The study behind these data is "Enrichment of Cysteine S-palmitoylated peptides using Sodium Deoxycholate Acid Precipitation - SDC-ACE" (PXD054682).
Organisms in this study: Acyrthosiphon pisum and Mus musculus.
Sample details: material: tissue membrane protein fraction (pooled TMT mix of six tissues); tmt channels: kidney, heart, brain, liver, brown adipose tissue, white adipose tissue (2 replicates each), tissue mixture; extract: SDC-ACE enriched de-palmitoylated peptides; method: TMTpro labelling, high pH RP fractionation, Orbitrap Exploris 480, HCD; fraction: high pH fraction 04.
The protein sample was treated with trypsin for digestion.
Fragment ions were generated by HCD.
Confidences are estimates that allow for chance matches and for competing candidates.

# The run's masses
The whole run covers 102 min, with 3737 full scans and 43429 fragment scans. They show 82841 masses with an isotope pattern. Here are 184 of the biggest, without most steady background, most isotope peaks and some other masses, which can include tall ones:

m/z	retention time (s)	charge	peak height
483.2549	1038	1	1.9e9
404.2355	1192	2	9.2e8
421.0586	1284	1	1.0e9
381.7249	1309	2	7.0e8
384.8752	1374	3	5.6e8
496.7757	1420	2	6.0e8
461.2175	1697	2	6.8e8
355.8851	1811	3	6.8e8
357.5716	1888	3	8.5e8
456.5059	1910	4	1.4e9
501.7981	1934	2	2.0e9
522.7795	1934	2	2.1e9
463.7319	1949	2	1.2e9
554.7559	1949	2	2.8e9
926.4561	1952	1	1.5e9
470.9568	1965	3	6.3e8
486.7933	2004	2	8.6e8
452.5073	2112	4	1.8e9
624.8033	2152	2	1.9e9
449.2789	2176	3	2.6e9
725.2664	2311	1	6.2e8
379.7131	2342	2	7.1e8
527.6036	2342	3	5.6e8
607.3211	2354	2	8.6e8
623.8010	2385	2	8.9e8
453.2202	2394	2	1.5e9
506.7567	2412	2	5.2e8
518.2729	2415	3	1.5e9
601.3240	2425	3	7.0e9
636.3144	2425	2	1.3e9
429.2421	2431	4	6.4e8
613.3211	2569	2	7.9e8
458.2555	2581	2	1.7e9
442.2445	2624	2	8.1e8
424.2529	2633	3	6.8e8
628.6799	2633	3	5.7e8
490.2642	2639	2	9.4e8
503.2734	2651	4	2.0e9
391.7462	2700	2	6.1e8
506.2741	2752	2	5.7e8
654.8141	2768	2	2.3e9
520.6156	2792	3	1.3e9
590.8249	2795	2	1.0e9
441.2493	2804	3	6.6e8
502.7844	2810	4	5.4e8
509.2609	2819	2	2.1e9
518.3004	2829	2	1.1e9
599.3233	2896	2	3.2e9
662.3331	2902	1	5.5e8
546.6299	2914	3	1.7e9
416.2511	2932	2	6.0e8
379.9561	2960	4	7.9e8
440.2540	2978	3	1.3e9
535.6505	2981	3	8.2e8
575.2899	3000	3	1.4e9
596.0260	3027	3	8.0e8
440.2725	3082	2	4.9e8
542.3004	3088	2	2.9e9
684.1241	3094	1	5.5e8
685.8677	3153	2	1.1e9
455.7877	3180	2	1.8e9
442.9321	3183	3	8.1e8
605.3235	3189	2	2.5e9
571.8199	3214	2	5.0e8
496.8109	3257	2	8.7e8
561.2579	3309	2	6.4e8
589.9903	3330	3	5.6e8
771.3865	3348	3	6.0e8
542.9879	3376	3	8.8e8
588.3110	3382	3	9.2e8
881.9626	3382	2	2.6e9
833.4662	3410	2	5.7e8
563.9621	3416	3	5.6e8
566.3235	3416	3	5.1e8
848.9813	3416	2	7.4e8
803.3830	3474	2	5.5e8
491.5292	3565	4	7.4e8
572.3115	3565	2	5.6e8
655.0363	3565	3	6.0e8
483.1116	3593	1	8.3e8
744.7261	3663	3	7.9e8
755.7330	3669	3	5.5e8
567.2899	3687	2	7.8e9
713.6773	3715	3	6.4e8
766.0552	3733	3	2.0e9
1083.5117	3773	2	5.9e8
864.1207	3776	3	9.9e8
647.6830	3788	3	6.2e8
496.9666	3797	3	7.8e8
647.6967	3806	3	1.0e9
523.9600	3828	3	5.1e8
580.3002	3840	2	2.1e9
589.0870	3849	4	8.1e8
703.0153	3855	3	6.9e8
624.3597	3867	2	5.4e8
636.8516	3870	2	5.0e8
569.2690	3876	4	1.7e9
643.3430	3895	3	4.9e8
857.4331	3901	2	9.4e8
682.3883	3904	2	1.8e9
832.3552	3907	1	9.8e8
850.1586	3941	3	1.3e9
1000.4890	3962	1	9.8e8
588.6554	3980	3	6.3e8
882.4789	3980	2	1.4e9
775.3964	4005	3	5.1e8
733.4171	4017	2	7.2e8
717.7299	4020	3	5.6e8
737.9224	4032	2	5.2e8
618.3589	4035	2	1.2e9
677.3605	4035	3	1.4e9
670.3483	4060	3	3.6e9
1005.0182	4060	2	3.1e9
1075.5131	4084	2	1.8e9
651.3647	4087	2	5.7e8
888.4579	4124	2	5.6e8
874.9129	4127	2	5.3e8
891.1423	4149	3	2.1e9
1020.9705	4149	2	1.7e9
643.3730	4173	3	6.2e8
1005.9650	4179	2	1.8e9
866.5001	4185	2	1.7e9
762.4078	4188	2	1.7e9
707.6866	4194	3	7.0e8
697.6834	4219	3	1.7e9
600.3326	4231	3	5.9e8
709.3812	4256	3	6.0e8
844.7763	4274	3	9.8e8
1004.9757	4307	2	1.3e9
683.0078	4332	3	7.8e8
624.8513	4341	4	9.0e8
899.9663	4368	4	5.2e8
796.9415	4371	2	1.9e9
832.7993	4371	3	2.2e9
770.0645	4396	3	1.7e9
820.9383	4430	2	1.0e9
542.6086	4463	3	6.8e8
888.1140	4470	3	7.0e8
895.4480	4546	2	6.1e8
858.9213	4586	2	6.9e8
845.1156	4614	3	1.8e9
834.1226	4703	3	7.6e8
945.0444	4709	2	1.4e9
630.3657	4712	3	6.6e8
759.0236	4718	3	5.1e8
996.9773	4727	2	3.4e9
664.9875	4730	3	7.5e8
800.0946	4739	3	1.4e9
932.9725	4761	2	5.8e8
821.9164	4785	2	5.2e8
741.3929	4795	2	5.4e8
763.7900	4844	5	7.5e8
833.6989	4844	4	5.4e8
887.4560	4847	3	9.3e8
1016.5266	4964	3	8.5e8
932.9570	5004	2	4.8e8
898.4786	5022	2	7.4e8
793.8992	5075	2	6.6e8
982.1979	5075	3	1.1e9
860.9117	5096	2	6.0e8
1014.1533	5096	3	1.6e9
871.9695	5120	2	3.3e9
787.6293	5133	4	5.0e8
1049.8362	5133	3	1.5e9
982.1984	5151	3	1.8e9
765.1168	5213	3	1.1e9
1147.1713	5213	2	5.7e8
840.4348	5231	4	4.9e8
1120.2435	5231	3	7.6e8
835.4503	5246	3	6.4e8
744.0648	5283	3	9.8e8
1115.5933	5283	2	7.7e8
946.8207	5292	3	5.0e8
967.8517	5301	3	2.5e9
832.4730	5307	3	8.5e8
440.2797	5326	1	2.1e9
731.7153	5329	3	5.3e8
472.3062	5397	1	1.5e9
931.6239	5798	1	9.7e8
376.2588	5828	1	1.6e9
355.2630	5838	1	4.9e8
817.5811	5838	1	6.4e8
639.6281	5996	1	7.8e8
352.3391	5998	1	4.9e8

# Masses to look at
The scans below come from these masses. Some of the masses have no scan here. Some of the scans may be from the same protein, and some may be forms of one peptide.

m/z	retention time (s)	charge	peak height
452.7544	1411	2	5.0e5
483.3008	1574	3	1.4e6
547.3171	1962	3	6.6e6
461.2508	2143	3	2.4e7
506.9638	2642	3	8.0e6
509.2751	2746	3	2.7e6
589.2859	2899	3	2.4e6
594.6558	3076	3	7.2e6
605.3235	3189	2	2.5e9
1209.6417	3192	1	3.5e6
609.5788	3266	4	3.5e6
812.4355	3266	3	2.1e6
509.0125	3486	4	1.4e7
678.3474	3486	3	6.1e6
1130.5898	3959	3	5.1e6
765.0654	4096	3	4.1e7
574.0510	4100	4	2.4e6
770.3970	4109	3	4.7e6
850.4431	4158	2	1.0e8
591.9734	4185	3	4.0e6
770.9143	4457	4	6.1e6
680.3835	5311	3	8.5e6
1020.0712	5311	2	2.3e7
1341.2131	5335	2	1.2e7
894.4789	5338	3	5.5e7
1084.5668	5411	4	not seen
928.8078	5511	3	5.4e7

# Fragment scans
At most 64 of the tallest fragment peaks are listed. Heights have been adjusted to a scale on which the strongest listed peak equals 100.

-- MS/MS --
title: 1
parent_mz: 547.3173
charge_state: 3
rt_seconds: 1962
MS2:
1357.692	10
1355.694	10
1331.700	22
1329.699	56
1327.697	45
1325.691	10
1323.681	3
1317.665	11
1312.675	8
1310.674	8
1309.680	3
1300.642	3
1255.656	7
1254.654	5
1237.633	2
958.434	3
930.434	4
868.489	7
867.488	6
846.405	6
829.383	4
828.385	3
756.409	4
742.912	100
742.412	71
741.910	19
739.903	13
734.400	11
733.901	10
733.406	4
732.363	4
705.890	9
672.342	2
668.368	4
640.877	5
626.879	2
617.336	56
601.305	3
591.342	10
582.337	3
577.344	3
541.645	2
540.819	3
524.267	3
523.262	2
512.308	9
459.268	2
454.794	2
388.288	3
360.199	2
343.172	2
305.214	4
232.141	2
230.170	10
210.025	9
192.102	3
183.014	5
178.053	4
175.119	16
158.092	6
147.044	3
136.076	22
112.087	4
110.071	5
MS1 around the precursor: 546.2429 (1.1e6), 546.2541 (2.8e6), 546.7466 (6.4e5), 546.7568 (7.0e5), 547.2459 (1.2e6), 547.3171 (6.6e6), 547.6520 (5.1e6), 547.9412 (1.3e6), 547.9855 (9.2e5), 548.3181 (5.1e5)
Fragment ions:
175.119 → y1+
232.141 → y2+
360.199 → y3+
459.268 → y4+
617.336 → y6+
732.363 → y7+
846.405 → y8+
454.794 → b3++
512.308 → b4++
540.819 → b5++
591.342 → b6++
640.877 → b7++
158.092 → y1-NH3+
343.172 → y3-NH3+
829.383 → y8-NH3+
582.337 → b6-H2O++
541.645 → p-NH3+++
112.087 → Imm-R-NH3
305.214 → tag ion
Candidate peptides:
- [+304.2071]-GK[+304.2071]NDGTVQGR, probability 99%

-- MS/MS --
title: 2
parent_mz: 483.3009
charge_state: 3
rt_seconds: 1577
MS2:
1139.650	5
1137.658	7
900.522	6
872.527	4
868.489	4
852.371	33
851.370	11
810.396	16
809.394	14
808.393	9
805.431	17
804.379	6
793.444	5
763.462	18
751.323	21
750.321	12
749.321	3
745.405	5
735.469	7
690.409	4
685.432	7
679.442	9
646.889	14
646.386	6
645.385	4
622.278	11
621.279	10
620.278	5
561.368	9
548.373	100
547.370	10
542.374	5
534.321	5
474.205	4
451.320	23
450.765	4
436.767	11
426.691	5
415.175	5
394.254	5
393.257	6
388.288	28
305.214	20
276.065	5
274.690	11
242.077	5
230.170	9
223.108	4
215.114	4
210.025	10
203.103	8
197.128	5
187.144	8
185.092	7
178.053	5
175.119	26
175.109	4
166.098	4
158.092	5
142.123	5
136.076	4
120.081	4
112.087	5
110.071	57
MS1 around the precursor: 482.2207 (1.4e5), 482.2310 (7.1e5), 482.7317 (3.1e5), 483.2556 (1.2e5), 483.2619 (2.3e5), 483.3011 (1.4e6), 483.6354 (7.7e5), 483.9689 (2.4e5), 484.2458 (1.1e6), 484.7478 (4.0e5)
Fragment ions:
451.320 → y1+
548.373 → y2+
274.690 → y2++
685.432 → y3+
203.103 → b2+
763.462 → b4+
900.522 → b5+
450.765 → b5++
185.092 → b2-H2O+
175.109 → a2+
735.469 → a4+
872.527 → a5+
110.071 → Imm-H
305.214 → tag ion
Candidate peptides:
- TTQK[+304.2071]HPK[+304.2071], probability 90%

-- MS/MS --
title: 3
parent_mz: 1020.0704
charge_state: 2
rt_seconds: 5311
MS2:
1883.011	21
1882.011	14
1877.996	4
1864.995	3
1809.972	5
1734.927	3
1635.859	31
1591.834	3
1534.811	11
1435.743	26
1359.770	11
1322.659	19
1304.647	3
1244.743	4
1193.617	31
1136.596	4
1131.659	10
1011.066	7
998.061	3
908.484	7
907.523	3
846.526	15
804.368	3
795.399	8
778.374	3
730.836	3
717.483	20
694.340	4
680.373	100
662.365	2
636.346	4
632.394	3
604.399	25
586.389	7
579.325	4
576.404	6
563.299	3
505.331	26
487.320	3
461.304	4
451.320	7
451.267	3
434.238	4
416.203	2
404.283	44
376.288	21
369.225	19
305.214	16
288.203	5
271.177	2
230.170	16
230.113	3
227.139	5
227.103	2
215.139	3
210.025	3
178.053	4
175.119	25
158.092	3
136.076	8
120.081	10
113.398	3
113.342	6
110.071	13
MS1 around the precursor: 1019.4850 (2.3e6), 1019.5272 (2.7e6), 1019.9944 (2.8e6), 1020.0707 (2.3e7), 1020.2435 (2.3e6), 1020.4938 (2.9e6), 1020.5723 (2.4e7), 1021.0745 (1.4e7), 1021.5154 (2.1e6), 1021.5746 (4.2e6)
Fragment ions:
175.119 → y1+
288.203 → y2+
451.267 → y3+
579.325 → y4+
680.373 → y5+
795.399 → y6+
908.484 → y7+
1136.596 → y9+
1193.617 → y10+
1322.659 → y11+
1435.743 → y12+
1534.811 → y13+
1635.859 → y14+
404.283 → b1+
505.331 → b2+
604.399 → b3+
717.483 → b4+
846.526 → b5+
1131.659 → b8+
1244.743 → b9+
1359.770 → b10+
158.092 → y1-NH3+
271.177 → y2-NH3+
434.238 → y3-NH3+
662.365 → y5-H2O+
778.374 → y6-NH3+
1304.647 → y11-H2O+
487.320 → b2-H2O+
586.389 → b3-H2O+
1734.927 → b13-NH3+
376.288 → a1+
576.404 → a3+
1011.066 → p-H2O++
230.113 → int TQ
136.076 → Imm-Y
305.214 → tag ion
Candidate peptides:
- [+304.2071]-VTVLEGDILDTQYLR, probability 99%

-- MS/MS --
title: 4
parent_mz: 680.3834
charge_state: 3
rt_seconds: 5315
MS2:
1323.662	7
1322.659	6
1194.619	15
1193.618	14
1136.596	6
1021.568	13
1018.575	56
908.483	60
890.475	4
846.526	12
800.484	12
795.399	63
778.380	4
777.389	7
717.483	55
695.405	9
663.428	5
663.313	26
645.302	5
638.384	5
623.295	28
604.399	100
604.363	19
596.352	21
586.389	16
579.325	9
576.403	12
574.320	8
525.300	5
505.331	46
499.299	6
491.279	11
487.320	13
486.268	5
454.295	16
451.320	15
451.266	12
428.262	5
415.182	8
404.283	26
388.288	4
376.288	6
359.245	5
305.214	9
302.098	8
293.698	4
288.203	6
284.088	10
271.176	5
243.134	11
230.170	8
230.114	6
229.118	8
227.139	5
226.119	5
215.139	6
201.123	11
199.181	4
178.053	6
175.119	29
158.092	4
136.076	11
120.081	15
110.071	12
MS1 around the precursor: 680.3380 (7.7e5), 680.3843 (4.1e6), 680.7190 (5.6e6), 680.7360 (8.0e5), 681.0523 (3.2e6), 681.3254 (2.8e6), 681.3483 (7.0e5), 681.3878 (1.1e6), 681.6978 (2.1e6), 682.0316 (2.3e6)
Same neutral mass as scan 3, at another charge and at about the same time. Recurring here: that scan's y2+, y3+, y4+, y6+, y7+, y9+, y10+ and y11+.
Fragment ions:
175.119 → y1+
288.203 → y2+
451.266 → y3+
579.325 → y4+
795.399 → y6+
908.483 → y7+
1021.568 → y8+
1136.596 → y9+
1193.618 → y10+
1322.659 → y11+
404.283 → b1+
505.331 → b2+
604.399 → b3+
717.483 → b4+
846.526 → b5+
1018.575 → b7+
158.092 → y1-NH3+
271.176 → y2-NH3+
777.389 → y6-H2O+
778.380 → y6-NH3+
890.475 → y7-H2O+
487.320 → b2-H2O+
586.389 → b3-H2O+
376.288 → a1+
576.403 → a3+
201.123 → int TV
215.139 → int LE-CO
229.118 → int DI
230.114 → int TQ
243.134 → int LE
284.088 → int EGD-H2O
302.098 → int EGD
415.182 → int LEGD
136.076 → Imm-Y
305.214 → tag ion
1194.619 → y10+ M+1
1323.662 → y11+ M+1
Candidate peptides:
- [+304.2071]-VTVLEGDILDTQYLR, probability 99%

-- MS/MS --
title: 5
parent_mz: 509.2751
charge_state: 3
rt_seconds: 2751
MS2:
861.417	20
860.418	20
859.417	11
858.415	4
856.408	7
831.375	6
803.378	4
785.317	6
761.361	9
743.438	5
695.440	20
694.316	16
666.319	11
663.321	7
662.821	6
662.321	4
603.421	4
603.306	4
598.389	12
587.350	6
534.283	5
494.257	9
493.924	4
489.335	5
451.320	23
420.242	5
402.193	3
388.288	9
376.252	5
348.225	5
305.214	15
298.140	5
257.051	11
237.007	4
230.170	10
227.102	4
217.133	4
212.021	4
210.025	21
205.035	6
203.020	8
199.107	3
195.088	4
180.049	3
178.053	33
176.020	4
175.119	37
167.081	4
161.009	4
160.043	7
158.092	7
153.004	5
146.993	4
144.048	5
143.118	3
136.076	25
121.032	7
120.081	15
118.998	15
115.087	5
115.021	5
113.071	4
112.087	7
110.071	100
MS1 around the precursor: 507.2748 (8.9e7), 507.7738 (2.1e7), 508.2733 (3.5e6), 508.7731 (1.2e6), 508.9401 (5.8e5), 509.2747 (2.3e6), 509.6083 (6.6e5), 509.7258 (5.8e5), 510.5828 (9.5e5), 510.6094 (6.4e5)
Fragment ions:
451.320 → y1+
598.389 → y2+
695.440 → y3+
348.225 → y3++
420.242 → b1+
534.283 → b2+
694.316 → b3+
831.375 → b4+
666.319 → a3+
803.378 → a4+
110.071 → Imm-H
120.081 → Imm-F
305.214 → tag ion
Candidate peptides:
- [+304.2071]-DNC[+57.0215]HPFK[+304.2071], probability 99%

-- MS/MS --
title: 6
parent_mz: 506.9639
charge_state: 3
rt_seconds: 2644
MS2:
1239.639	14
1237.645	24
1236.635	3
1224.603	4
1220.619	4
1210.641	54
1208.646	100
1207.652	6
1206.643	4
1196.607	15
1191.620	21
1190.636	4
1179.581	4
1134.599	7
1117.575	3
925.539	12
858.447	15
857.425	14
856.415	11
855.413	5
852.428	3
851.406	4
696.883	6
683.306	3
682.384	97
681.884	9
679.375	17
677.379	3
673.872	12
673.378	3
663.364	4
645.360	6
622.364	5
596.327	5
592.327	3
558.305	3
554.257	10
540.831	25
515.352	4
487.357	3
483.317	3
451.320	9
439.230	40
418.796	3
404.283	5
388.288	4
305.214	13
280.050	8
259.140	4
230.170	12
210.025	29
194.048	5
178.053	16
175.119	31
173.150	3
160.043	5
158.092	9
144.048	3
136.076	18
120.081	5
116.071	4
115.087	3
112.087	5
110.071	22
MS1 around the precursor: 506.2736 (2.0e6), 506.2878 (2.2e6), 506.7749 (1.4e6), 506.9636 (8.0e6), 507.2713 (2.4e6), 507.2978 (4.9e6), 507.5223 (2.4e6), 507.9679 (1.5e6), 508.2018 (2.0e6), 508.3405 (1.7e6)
Fragment ions:
175.119 → y1+
439.230 → y3+
554.257 → y4+
683.306 → y5+
558.305 → y6++
404.283 → b1+
418.796 → b2++
483.317 → b3++
540.831 → b4++
622.364 → b5++
158.092 → y1-NH3+
259.140 → y2-NH3+
112.087 → Imm-R-NH3
136.076 → Imm-Y
305.214 → tag ion
Candidate peptides:
- [+304.2071]-VK[+304.2071]EDYTR, probability 99%

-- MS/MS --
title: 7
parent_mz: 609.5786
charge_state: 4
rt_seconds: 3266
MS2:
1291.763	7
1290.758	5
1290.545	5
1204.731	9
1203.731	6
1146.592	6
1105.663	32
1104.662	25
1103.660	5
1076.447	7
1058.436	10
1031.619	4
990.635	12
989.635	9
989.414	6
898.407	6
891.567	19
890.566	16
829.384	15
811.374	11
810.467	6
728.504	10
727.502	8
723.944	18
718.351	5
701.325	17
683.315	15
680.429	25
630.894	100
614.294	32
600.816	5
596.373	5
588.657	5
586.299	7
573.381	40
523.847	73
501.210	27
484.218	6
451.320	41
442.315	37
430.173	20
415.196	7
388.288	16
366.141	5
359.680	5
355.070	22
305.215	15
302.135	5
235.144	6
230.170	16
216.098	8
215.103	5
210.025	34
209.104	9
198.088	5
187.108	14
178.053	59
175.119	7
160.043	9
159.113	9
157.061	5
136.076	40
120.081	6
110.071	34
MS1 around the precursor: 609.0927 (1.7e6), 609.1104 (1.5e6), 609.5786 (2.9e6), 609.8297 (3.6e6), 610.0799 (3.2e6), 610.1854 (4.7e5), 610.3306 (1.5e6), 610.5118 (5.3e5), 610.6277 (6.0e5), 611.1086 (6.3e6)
Fragment ions:
451.320 → y1+
442.315 → y2++
523.847 → y3++
573.381 → y4++
630.894 → y5++
680.429 → y6++
723.944 → y7++
430.173 → b3+
501.210 → b4+
614.294 → b5+
701.325 → b6+
829.384 → b7+
415.196 → b7++
989.414 → b8+
1076.447 → b9+
1290.545 → b11+
683.315 → b6-H2O+
811.374 → b7-H2O+
1058.436 → b9-H2O+
586.299 → a5+
159.113 → int SV-CO
187.108 → int SV
198.088 → int SQ-H2O
209.104 → int HA
215.103 → int VD
216.098 → int SQ
302.135 → int SVD
596.373 → int YK[+304.2071]
810.467 → int DVYK[+304.2071]
110.071 → Imm-H
136.076 → Imm-Y
305.215 → tag ion
Candidate peptides:
- YEHALSQC[+57.0215]SVDVYK[+304.2071]K[+304.2071], probability 99%

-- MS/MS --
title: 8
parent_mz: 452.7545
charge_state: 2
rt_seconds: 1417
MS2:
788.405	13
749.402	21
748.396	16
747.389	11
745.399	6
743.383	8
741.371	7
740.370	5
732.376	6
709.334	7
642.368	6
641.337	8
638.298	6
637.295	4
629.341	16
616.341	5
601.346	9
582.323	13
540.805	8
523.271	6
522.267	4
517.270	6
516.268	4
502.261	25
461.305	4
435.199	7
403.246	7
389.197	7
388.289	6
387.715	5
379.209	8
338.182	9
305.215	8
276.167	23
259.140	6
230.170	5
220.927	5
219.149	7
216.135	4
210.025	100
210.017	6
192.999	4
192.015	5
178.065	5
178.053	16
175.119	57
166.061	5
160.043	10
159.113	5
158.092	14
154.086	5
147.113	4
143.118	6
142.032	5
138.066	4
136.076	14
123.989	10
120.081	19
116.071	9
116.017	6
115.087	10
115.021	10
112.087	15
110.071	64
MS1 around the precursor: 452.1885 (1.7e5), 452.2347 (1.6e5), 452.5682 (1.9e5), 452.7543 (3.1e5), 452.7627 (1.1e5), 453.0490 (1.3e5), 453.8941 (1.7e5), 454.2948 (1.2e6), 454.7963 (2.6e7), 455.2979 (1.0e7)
Fragment ions:
175.119 → y1+
276.167 → y2+
502.261 → y4+
403.246 → b3+
629.341 → b5+
158.092 → y1-NH3+
259.140 → y2-NH3+
641.337 → y5-NH3+
788.405 → y6-NH3+
219.149 → a2+
601.346 → a5+
112.087 → Imm-R-NH3
120.081 → Imm-F
Candidate peptides:
- VFRPETR, probability 80%
- none of these, probability 20%

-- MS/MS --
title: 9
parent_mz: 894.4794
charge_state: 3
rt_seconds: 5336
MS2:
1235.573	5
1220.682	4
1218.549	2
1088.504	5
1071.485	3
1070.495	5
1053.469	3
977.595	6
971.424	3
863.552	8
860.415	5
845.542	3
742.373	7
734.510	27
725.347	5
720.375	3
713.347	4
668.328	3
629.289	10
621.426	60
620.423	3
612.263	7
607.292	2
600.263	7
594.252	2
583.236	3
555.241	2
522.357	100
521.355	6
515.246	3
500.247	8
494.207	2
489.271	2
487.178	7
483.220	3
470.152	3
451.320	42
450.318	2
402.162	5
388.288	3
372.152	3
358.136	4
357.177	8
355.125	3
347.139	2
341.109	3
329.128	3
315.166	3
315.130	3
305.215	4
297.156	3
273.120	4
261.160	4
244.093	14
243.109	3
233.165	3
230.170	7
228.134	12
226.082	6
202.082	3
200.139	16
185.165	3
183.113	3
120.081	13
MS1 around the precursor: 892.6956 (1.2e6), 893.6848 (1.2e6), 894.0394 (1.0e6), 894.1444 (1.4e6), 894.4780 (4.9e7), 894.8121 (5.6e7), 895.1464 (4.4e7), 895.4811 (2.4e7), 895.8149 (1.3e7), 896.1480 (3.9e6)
Fragment ions:
451.320 → y1+
522.357 → y2+
621.426 → y3+
734.510 → y4+
863.552 → y5+
977.595 → y6+
1220.682 → y8+
228.134 → b2+
315.166 → b3+
500.247 → b5+
629.289 → b6+
742.373 → b7+
1088.504 → b10+
1235.573 → b11+
845.542 → y5-H2O+
297.156 → b3-H2O+
483.220 → b5-NH3+
612.263 → b6-NH3+
725.347 → b7-NH3+
971.424 → b9-H2O+
1070.495 → b10-H2O+
1071.485 → b10-NH3+
1218.549 → b11-NH3+
200.139 → a2+
202.082 → int SN
233.165 → int FL-CO
243.109 → int QN
244.093 → int DQ
261.160 → int FL
273.120 → int SNA
315.130 → int NAE
329.128 → int C[+57.0215]SV-H2O
347.139 → int C[+57.0215]SV
357.177 → int LDQ
358.136 → int DQN
372.152 → int QNE
402.162 → int SNAE
487.178 → int DQNE
489.271 → int FLLD
494.207 → int C[+57.0215]SVF
120.081 → Imm-F
305.215 → tag ion
Candidate peptides:
- NLSNAEIC[+57.0215]SVFLLDQNELVAK[+304.2071], probability 99%

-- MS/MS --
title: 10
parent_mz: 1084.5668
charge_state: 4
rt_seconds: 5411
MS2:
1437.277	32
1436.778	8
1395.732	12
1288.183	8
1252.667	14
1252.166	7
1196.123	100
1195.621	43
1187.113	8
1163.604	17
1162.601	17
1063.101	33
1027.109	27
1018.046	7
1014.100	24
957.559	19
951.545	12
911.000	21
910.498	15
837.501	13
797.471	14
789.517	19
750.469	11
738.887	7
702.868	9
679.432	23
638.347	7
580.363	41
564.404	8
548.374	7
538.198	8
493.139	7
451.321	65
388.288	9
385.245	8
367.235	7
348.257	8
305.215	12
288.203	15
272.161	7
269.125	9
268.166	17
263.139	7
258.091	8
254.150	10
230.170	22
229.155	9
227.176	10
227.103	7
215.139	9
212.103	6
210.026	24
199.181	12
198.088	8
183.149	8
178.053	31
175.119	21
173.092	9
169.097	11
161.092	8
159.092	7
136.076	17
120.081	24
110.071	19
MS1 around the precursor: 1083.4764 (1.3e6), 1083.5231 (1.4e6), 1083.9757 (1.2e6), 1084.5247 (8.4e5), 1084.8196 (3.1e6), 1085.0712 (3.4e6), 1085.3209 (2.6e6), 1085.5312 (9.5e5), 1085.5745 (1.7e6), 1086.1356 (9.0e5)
Fragment ions:
451.321 → y1+
580.363 → y2+
679.432 → y3+
750.469 → y4+
837.501 → y5+
951.545 → y6+
910.498 → y13++
1195.621 → y18++
1252.166 → y19++
227.176 → b2+
385.245 → b4+
1162.601 → b11+
1187.113 → y18-NH3++
367.235 → b4-H2O+
199.181 → a2+
254.150 → int LGT-H2O
272.161 → int LGT
136.076 → Imm-Y
305.215 → tag ion
911.000 → y13++ M+1
1163.604 → b11+ M+1
1196.123 → y18++ M+1
1252.667 → y19++ M+1
Candidate peptides:
- LLGTIYTAAEEIEAAGGTALPC[+57.0215]VVDVRDEQQINSAVEK[+304.2071], probability 90%

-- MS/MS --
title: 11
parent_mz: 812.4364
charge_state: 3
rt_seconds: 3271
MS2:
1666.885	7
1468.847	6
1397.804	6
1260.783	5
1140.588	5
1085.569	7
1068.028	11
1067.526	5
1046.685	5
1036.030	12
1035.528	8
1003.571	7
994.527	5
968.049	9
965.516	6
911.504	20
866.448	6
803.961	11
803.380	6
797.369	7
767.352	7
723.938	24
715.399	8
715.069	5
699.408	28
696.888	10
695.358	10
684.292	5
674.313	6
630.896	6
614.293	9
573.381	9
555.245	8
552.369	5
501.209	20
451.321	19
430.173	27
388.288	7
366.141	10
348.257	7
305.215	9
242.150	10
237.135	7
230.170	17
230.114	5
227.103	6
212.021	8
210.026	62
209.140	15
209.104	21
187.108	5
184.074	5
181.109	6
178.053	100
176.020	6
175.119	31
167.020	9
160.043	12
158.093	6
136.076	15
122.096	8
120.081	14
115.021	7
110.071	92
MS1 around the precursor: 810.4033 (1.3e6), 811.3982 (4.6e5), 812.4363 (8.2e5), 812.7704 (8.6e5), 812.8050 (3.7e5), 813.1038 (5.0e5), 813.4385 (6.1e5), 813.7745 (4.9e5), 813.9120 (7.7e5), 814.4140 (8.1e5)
The same neutral mass as scan 7, in a different charge state and at about the same time. Recurring here: scan 7's b3+, b4+, b5+, y1+, y4++, y5++ and y7++.
Fragment ions:
451.321 → y1+
1046.685 → y3+
573.381 → y4++
1260.783 → y5+
630.896 → y5++
723.938 → y7++
803.961 → y8++
911.504 → y10++
968.049 → y11++
1003.571 → y12++
715.069 → y13+++
430.173 → b3+
501.209 → b4+
614.293 → b5+
110.071 → Imm-H
136.076 → Imm-Y
305.215 → tag ion
715.399 → y13+++ M+1
Candidate peptides:
- YEHALSQC[+57.0215]SVDVYK[+304.2071]K[+304.2071], probability 99%

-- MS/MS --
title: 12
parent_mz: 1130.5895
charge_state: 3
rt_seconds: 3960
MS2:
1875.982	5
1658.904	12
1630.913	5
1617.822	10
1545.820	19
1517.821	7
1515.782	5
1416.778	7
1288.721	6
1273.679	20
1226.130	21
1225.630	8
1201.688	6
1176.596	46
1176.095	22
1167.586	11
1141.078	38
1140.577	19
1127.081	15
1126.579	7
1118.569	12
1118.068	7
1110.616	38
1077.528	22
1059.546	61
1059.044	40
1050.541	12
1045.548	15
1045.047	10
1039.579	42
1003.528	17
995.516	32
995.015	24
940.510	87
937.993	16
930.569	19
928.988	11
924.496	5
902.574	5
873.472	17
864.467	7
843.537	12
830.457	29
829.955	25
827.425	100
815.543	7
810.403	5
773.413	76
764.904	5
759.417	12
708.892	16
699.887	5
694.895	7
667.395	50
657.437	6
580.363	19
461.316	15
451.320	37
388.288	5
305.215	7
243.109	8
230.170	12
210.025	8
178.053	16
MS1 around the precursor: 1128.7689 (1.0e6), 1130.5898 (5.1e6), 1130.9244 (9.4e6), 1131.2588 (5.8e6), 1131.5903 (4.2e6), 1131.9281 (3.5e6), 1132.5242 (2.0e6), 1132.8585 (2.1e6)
Fragment ions:
451.320 → y1+
580.363 → y2+
667.395 → y3+
827.425 → y4+
940.510 → y5+
1039.579 → y6+
1110.616 → y7+
1273.679 → y8+
1515.782 → y10+
461.316 → b1+
657.437 → b3+
843.537 → b5+
930.569 → b6+
1201.688 → b9+
1288.721 → b10+
1416.778 → b11+
708.892 → b11++
1545.820 → b12+
773.413 → b12++
1658.904 → b13+
829.955 → b13++
873.472 → b14++
937.993 → b15++
995.015 → b16++
1059.044 → b17++
1140.577 → b18++
1176.095 → b19++
1225.630 → b20++
810.403 → y4-NH3+
699.887 → b11-H2O++
764.904 → b12-NH3++
864.467 → b14-H2O++
928.988 → b15-H2O++
1167.586 → b19-NH3++
815.543 → a5+
902.574 → a6+
1517.821 → a12+
1630.913 → a13+
243.109 → int NQ
305.215 → tag ion
830.457 → b13++ M+1
995.516 → b16++ M+1
1059.546 → b17++ M+1
1141.078 → b18++ M+1
1176.596 → b19++ M+1
1226.130 → b20++ M+1
Candidate peptides:
- [+304.2071]-RPVSVSPSSSQEISENQYAVIC[+57.0215]SEK[+304.2071], probability 99%

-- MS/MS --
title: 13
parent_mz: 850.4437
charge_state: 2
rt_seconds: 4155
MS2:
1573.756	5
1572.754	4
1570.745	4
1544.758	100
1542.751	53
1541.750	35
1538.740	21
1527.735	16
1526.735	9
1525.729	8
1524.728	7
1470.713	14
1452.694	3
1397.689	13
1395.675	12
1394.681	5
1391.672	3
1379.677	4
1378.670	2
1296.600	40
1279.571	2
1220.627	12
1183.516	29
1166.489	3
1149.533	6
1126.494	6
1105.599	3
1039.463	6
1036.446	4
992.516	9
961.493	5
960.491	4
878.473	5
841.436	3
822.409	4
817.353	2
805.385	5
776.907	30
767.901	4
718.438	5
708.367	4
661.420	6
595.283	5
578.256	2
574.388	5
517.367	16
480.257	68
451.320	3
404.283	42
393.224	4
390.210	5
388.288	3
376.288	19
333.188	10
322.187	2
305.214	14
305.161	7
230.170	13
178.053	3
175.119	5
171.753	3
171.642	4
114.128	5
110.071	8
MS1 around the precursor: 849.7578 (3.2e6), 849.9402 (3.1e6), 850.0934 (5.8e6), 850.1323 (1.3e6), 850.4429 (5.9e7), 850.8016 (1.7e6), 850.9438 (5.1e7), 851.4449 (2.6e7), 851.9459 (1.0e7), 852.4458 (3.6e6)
Fragment ions:
322.187 → y2+
393.224 → y3+
480.257 → y4+
595.283 → y5+
708.367 → y6+
822.409 → y7+
1039.463 → y9+
1126.494 → y10+
1183.516 → y11+
1296.600 → y12+
404.283 → b1+
517.367 → b2+
574.388 → b3+
661.420 → b4+
718.438 → b5+
878.473 → b6+
992.516 → b7+
1105.599 → b8+
1220.627 → b9+
767.901 → b12++
305.161 → y2-NH3+
578.256 → y5-NH3+
805.385 → y7-NH3+
1166.489 → y11-NH3+
1279.571 → y12-NH3+
376.288 → a1+
841.436 → p-H2O++
305.214 → tag ion
Candidate peptides:
- [+304.2071]-VIGSGC[+57.0215]NLDSARF, probability 99%

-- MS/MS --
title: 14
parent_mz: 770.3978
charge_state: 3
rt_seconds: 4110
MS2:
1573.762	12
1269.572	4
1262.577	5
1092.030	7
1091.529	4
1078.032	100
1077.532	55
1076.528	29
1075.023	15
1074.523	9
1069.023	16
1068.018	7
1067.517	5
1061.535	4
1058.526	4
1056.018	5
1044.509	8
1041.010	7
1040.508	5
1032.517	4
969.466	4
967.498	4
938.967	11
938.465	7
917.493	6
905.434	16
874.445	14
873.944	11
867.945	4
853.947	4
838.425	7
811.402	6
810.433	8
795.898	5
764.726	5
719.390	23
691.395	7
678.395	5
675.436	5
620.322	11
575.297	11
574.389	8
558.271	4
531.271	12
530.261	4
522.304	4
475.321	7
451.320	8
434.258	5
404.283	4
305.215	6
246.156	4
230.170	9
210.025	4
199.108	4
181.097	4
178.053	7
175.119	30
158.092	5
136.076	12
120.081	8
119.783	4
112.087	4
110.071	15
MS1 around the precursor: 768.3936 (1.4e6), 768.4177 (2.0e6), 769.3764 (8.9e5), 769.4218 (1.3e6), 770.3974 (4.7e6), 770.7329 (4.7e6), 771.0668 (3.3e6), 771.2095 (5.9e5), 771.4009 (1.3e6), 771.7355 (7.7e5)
Fragment ions:
175.119 → y1+
246.156 → y2+
575.297 → y5+
905.434 → y8+
1061.535 → y9+
531.271 → y9++
795.898 → y13++
873.944 → y15++
938.465 → y16++
434.258 → b1+
620.322 → b3+
719.390 → b4+
917.493 → b6+
811.402 → b11++
867.945 → b12++
1032.517 → b15++
158.092 → y1-NH3+
558.271 → y5-NH3+
1044.509 → y9-NH3+
1262.577 → y10-NH3+
1573.762 → y13-NH3+
691.395 → a4+
764.726 → p-NH3+++
530.261 → int PTLW[+31.9898]
112.087 → Imm-R-NH3
305.215 → tag ion
874.445 → y15++ M+1
938.967 → y16++ M+1
Candidate peptides:
- [+304.2071]-EEGVPTLW[+31.9898]RGC[+57.0215]IPTMAR, probability 90%

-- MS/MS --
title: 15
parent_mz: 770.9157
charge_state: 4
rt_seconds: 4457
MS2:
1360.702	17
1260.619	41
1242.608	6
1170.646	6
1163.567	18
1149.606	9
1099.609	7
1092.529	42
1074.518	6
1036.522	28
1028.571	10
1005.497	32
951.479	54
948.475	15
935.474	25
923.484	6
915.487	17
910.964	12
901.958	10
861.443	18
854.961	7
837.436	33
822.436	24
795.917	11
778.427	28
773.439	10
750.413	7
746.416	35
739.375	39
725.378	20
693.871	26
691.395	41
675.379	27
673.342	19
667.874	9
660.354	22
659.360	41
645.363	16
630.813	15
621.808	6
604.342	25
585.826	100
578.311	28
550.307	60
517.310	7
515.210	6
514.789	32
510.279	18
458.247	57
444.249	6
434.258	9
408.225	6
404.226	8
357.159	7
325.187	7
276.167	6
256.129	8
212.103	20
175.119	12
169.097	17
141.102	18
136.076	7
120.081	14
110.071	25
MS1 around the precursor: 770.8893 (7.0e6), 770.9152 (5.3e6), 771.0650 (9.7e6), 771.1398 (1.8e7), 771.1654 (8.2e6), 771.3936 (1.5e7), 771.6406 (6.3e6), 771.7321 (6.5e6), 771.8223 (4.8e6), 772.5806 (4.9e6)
Fragment ions:
175.119 → y1+
854.961 → y11++
434.258 → b1+
660.354 → b3+
773.439 → b4+
110.071 → Imm-H
120.081 → Imm-F
Candidate peptides:
- [+304.2071]-EPEIQETLQSEHFQLC[+57.0215]K[+304.2071]TVR, probability 40%
- none of these, probability 60%
Looks chimeric with: [+304.2071]-LSSGEHIAAFC[+57.0215]LTEPASGSDAASIQTR (4+), giving y2+ 276.167, y3+ 404.226, y4+ 517.310, y5+ 604.342, y6+ 675.379, y7+ 746.416, b5+ 778.427, y8+ 861.443, b6+ 915.487, y9+ 948.475, y10+ 1005.497, b7+ 1028.571, y11+ 1092.529, b8+ 1099.609, y12+ 1163.567, b9+ 1170.646, y13+ 1260.619

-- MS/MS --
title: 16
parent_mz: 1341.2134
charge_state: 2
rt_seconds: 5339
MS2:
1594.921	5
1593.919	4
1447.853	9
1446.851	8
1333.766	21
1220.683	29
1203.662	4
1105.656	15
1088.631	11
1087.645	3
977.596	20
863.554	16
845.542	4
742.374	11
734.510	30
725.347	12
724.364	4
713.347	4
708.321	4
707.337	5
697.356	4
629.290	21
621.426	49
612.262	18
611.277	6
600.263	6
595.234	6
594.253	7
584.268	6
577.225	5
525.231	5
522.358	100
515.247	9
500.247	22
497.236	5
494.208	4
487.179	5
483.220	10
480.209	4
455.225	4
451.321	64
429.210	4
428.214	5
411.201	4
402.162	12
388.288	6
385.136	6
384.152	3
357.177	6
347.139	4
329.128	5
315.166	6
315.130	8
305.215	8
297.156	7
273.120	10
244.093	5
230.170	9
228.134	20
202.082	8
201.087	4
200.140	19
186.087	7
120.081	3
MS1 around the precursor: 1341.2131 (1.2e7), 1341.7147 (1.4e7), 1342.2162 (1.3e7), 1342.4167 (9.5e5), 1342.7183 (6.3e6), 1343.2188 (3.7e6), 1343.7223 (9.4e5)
Same neutral mass as scan 9, at another charge and at about the same time. Recurring here: scan 9's b7+, y1+, y2+, y3+, y4+, y5+, y6+ and y8+.
Fragment ions:
451.321 → y1+
522.358 → y2+
621.426 → y3+
734.510 → y4+
863.554 → y5+
977.596 → y6+
1105.656 → y7+
1220.683 → y8+
1333.766 → y9+
1446.851 → y10+
1593.919 → y11+
228.134 → b2+
315.166 → b3+
429.210 → b4+
500.247 → b5+
629.290 → b6+
742.374 → b7+
845.542 → y5-H2O+
1087.645 → y7-H2O+
1088.631 → y7-NH3+
1203.662 → y8-NH3+
297.156 → b3-H2O+
411.201 → b4-H2O+
483.220 → b5-NH3+
611.277 → b6-H2O+
612.262 → b6-NH3+
724.364 → b7-H2O+
725.347 → b7-NH3+
200.140 → a2+
186.087 → int NA
201.087 → int AE
202.082 → int SN
244.093 → int DQ
273.120 → int SNA
315.130 → int NAE
329.128 → int C[+57.0215]SV-H2O
347.139 → int C[+57.0215]SV
357.177 → int LDQ
402.162 → int SNAE
428.214 → int NAEI
487.179 → int DQNE
494.208 → int C[+57.0215]SVF
120.081 → Imm-F
305.215 → tag ion
1447.853 → y10+ M+1
1594.921 → y11+ M+1
Candidate peptides:
- NLSNAEIC[+57.0215]SVFLLDQNELVAK[+304.2071], probability 99%

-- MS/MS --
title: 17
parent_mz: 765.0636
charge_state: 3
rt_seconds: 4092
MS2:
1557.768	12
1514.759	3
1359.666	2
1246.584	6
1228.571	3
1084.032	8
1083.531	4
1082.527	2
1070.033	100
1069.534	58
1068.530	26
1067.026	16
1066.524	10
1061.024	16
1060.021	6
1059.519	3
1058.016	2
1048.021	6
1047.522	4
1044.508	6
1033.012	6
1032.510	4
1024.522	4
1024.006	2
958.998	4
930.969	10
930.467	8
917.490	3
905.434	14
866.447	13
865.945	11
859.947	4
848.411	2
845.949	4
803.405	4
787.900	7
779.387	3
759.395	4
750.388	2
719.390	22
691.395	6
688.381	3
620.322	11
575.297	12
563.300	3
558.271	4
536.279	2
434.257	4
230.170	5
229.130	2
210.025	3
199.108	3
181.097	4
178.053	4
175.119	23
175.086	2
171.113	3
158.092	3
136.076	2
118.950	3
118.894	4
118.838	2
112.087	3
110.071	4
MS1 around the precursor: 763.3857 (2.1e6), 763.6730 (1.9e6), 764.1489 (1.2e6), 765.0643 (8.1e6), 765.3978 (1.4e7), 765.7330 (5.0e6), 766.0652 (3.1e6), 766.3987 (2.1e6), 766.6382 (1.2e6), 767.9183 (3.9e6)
Compared with scan 14, this peptide measures about 16.00 Da lighter. The peaks in common include scan 14's b1+, b3+, b4+, b6+, y1+, y5+ and y8+. Shifted by that mass, divided by the ion's charge: scan 14's b11++ to 803.405, b12++ to 859.947, b15++ to 1024.522, y13++ to 787.900, y15++ to 865.945.
Fragment ions:
175.119 → y1+
575.297 → y5+
688.381 → y6+
848.411 → y7+
905.434 → y8+
787.900 → y13++
865.945 → y15++
930.467 → y16++
434.257 → b1+
563.300 → b2+
620.322 → b3+
719.390 → b4+
917.490 → b6+
803.405 → b11++
859.947 → b12++
958.998 → b14++
1024.522 → b15++
158.092 → y1-NH3+
229.130 → y2-NH3+
558.271 → y5-NH3+
1044.508 → y9-NH3+
1246.584 → y10-NH3+
1359.666 → y11-NH3+
1557.768 → y13-NH3+
779.387 → y13-NH3++
691.395 → a4+
759.395 → p-NH3+++
112.087 → Imm-R-NH3
866.447 → y15++ M+1
930.969 → y16++ M+1
Candidate peptides:
- [+304.2071]-EEGVPTLW[+15.9949]RGC[+57.0215]IPTMAR, probability 99%

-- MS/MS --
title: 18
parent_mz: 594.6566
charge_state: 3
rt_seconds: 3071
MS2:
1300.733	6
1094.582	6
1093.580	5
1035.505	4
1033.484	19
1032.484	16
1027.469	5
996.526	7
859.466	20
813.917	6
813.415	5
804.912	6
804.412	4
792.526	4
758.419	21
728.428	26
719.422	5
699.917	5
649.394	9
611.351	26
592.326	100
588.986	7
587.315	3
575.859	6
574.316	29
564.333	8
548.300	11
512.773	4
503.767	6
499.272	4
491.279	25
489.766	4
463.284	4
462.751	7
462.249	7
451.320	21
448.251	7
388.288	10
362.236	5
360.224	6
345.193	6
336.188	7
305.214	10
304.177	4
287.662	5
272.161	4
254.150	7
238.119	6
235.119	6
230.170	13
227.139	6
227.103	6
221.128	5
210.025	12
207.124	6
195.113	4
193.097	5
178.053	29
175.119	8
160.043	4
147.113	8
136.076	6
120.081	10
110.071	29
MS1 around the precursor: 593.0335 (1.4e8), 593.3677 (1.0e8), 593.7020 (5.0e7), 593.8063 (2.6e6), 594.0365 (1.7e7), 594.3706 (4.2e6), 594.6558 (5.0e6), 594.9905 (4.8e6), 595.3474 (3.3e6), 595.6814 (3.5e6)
Fragment ions:
451.320 → y1+
611.351 → y2+
758.419 → y3+
859.466 → y4+
996.526 → y5+
1093.580 → y6+
362.236 → b1+
491.279 → b2+
592.326 → b3+
462.249 → b6++
512.773 → b7++
489.766 → y5-H2O++
574.316 → b3-H2O+
503.767 → b7-H2O++
463.284 → a2+
564.333 → a3+
588.986 → p-NH3+++
195.113 → int PP
207.124 → int PH-CO
235.119 → int PH
110.071 → Imm-H
120.081 → Imm-F
305.214 → tag ion
462.751 → b6++ M+1
1094.582 → y6+ M+1
Candidate peptides:
- [+304.2071]-GETPPHTFC[+57.0215]K[+304.2071], probability 99%

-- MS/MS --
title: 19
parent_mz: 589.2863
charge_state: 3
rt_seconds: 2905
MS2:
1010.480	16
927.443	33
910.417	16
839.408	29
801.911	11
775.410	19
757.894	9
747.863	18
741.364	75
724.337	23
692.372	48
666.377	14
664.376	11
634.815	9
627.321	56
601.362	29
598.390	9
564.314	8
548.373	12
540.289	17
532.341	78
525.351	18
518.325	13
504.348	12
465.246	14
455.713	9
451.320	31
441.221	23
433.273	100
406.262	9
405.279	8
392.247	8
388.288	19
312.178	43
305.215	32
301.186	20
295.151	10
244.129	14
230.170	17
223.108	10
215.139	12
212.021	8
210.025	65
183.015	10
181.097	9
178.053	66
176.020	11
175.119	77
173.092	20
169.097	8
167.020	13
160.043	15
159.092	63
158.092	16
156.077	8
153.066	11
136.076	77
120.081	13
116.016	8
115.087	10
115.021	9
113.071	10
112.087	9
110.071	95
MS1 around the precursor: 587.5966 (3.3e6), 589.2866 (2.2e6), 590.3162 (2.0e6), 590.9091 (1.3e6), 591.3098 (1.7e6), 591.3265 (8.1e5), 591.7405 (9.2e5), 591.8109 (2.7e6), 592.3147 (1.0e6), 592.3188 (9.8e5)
Fragment ions:
175.119 → y1+
312.178 → y2+
441.221 → y3+
540.289 → y4+
627.321 → y5+
741.364 → y6+
927.443 → y7+
433.273 → b1+
532.341 → b2+
692.372 → b3+
839.408 → b4+
158.092 → y1-NH3+
295.151 → y2-NH3+
724.337 → y6-NH3+
910.417 → y7-NH3+
455.713 → y7-NH3++
1010.480 → y8-CH4SO+
775.410 → b4-CH4SO+
405.279 → a1+
504.348 → a2+
664.376 → a3+
110.071 → Imm-H
112.087 → Imm-R-NH3
159.092 → Imm-W
305.215 → tag ion
Candidate peptides:
- [+304.2071]-QVC[+57.0215]M[+15.9949]WNSVEHR, probability 99%

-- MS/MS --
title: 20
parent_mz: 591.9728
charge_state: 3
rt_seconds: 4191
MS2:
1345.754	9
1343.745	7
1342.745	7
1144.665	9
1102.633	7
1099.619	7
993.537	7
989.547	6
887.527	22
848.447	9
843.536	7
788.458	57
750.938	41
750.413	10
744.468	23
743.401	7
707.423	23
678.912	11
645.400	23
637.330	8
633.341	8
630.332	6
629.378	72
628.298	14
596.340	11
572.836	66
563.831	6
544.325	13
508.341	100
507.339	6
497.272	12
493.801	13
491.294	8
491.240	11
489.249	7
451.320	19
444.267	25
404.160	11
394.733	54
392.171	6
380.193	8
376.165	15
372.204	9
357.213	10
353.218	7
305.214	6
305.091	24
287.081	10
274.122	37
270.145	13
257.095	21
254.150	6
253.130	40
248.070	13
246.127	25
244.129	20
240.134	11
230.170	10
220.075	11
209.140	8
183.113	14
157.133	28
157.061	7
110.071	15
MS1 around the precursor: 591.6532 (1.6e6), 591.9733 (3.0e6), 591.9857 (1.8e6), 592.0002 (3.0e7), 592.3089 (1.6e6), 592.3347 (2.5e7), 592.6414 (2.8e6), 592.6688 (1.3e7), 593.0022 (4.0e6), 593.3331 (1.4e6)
Fragment ions:
392.171 → y3+
491.240 → y4+
628.298 → y5+
491.294 → b1+
848.447 → b4+
110.071 → Imm-H
305.214 → tag ion
Candidate peptides:
- [+304.2071]-WLEDANLHVC[+57.0215]GR, probability 90%

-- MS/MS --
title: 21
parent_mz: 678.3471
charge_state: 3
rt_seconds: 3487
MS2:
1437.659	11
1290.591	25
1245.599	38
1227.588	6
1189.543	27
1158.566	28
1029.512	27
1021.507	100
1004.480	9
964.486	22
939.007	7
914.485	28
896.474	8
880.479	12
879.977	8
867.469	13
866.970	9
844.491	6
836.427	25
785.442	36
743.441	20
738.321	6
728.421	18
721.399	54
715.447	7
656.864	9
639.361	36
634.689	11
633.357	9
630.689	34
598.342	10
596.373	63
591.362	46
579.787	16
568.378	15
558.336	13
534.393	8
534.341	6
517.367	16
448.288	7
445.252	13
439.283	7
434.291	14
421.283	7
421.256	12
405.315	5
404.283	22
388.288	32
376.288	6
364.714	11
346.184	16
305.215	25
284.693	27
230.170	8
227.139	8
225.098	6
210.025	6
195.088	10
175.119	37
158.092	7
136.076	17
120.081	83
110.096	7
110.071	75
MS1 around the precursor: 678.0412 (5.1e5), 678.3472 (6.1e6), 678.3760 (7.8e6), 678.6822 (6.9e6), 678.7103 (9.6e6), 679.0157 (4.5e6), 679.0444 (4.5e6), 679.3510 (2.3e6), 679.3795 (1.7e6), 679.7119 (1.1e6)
Fragment ions:
175.119 → y1+
421.256 → y3+
534.341 → y4+
591.362 → y5+
728.421 → y6+
364.714 → y6++
785.442 → y7+
914.485 → y8+
1029.512 → y9+
1189.543 → y10+
1290.591 → y11+
1437.659 → y12+
596.373 → b2+
743.441 → b3+
844.491 → b4+
158.092 → y1-NH3+
896.474 → y8-H2O+
405.315 → a1+
568.378 → a2+
715.447 → a3+
195.088 → int GH
110.071 → Imm-H
120.081 → Imm-F
136.076 → Imm-Y
305.215 → tag ion
Candidate peptides:
- K[+304.2071]YFTC[+57.0215]DEGHGIFVR, probability 95%

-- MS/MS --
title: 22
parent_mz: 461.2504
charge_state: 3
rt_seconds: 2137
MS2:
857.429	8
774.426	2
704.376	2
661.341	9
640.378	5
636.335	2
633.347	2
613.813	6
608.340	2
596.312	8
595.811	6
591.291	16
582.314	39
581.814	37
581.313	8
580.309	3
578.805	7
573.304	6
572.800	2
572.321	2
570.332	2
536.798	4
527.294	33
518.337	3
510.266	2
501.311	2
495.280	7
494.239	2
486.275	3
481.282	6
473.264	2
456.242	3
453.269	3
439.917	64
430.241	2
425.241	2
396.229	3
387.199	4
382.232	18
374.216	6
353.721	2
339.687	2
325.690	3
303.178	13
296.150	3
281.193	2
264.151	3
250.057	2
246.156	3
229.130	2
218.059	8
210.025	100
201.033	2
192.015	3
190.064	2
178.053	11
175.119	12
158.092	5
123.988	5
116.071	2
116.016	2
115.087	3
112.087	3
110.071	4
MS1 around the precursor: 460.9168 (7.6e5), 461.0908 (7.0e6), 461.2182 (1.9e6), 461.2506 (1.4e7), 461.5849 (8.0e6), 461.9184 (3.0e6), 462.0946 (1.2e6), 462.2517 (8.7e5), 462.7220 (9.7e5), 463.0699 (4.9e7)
Fragment ions:
175.119 → y1+
246.156 → y2+
494.239 → y4+
591.291 → y5+
296.150 → y5++
704.376 → y6+
518.337 → b2+
339.687 → b3++
396.229 → b4++
495.280 → b6++
158.092 → y1-NH3+
229.130 → y2-NH3+
430.241 → y4-CH4SO+
527.294 → y5-CH4SO+
264.151 → y5-CH4SO++
640.378 → y6-CH4SO+
857.429 → y8-CH4SO+
501.311 → b2-NH3+
661.341 → b3-NH3+
774.426 → b4-NH3+
486.275 → b6-H2O++
439.917 → p-CH4SO+++
112.087 → Imm-R-NH3
Candidate peptides:
- [+304.2071]-RGC[+57.0215]IPTM[+15.9949]AR, probability 90%

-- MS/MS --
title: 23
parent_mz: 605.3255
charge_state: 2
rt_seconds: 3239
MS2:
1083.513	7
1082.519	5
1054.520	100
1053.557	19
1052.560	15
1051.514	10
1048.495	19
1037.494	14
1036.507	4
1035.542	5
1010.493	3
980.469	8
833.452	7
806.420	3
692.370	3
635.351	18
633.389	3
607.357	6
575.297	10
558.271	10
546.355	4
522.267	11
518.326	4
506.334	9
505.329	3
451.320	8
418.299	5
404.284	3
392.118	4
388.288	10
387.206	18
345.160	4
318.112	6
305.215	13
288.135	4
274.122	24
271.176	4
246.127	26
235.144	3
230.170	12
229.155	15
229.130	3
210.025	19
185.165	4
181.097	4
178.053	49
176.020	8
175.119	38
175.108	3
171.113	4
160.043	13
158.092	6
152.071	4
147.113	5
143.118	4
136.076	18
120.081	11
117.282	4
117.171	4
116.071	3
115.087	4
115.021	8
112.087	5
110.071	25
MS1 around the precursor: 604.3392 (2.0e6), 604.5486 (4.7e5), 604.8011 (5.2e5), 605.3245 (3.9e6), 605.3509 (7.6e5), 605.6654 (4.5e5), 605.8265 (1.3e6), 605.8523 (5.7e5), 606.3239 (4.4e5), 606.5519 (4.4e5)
Fragment ions:
175.119 → y1+
575.297 → y5+
522.267 → b2+
635.351 → b3+
833.452 → b5+
158.092 → y1-NH3+
229.130 → y2-NH3+
558.271 → y5-NH3+
607.357 → a3+
112.087 → Imm-R-NH3
305.215 → tag ion
Candidate peptides:
- [+304.2071]-GC[+57.0215]IPTMAR, probability 98%

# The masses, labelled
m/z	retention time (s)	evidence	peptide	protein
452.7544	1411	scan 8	VFRPETR (uncertain)	Hsd3b2, if the peptide is right
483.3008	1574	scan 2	TTQK[+304.2071]HPK[+304.2071]	Hsdl2
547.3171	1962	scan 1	[+304.2071]-GK[+304.2071]NDGTVQGR	Dctn1
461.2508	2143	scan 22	[+304.2071]-RGC[+57.0215]IPTM[+15.9949]AR	Slc25a11
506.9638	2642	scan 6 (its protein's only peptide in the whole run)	[+304.2071]-VK[+304.2071]EDYTR	Galnt14 (rests on one peptide)
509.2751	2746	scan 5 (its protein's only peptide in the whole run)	[+304.2071]-DNC[+57.0215]HPFK[+304.2071]	Cox18 (rests on one peptide)
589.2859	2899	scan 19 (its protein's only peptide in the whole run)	[+304.2071]-QVC[+57.0215]M[+15.9949]WNSVEHR	Eml4 (rests on one peptide)
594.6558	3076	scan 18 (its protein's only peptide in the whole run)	[+304.2071]-GETPPHTFC[+57.0215]K[+304.2071]	Dennd4c (rests on one peptide)
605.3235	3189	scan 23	[+304.2071]-GC[+57.0215]IPTMAR	Slc25a11
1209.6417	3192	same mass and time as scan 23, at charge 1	[+304.2071]-GC[+57.0215]IPTMAR	Slc25a11
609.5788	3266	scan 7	YEHALSQC[+57.0215]SVDVYK[+304.2071]K[+304.2071]	Dctn1
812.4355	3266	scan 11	YEHALSQC[+57.0215]SVDVYK[+304.2071]K[+304.2071]	Dctn1
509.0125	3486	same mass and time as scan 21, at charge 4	K[+304.2071]YFTC[+57.0215]DEGHGIFVR	Dctn1
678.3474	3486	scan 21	K[+304.2071]YFTC[+57.0215]DEGHGIFVR	Dctn1
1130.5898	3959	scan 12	[+304.2071]-RPVSVSPSSSQEISENQYAVIC[+57.0215]SEK[+304.2071]	Stxbp5
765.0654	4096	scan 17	[+304.2071]-EEGVPTLW[+15.9949]RGC[+57.0215]IPTMAR	Slc25a11
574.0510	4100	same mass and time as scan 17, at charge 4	[+304.2071]-EEGVPTLW[+15.9949]RGC[+57.0215]IPTMAR	Slc25a11
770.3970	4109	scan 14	[+304.2071]-EEGVPTLW[+31.9898]RGC[+57.0215]IPTMAR	Slc25a11
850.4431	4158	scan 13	[+304.2071]-VIGSGC[+57.0215]NLDSARF	Ldhb (or a close relative)
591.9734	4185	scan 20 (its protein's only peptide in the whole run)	[+304.2071]-WLEDANLHVC[+57.0215]GR	Tram1l1 (rests on one peptide)
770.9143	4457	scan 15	[+304.2071]-EPEIQETLQSEHFQLC[+57.0215]K[+304.2071]TVR (only a guess)	Stxbp5, if the peptide is right
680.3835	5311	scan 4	[+304.2071]-VTVLEGDILDTQYLR	Hsd3b2 (or a close relative)
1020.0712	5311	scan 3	[+304.2071]-VTVLEGDILDTQYLR	Hsd3b2 (or a close relative)
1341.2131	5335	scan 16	NLSNAEIC[+57.0215]SVFLLDQNELVAK[+304.2071]	Pde2a
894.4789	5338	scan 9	NLSNAEIC[+57.0215]SVFLLDQNELVAK[+304.2071]	Pde2a
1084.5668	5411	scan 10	LLGTIYTAAEEIEAAGGTALPC[+57.0215]VVDVRDEQQINSAVEK[+304.2071]	Hsdl2
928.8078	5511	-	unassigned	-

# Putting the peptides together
- Scans 1, 7, 11 and 21: 3 peptides of Dynactin subunit 1 (Dctn1, O08788). These scans cover residues 67-90 and 670-684 of its 1281 residues.
- Scans 2 and 10: 2 peptides of Hydroxysteroid dehydrogenase-like protein 2 (Hsdl2, Q2TPA8). These scans cover residues 43-87 of its 490 residues.
- Scans 14, 17, 22 and 23: 3 peptides of Mitochondrial 2-oxoglutarate/malate carrier protein (Slc25a11, Q9CR62). These scans cover residues 174-190 of its 314 residues.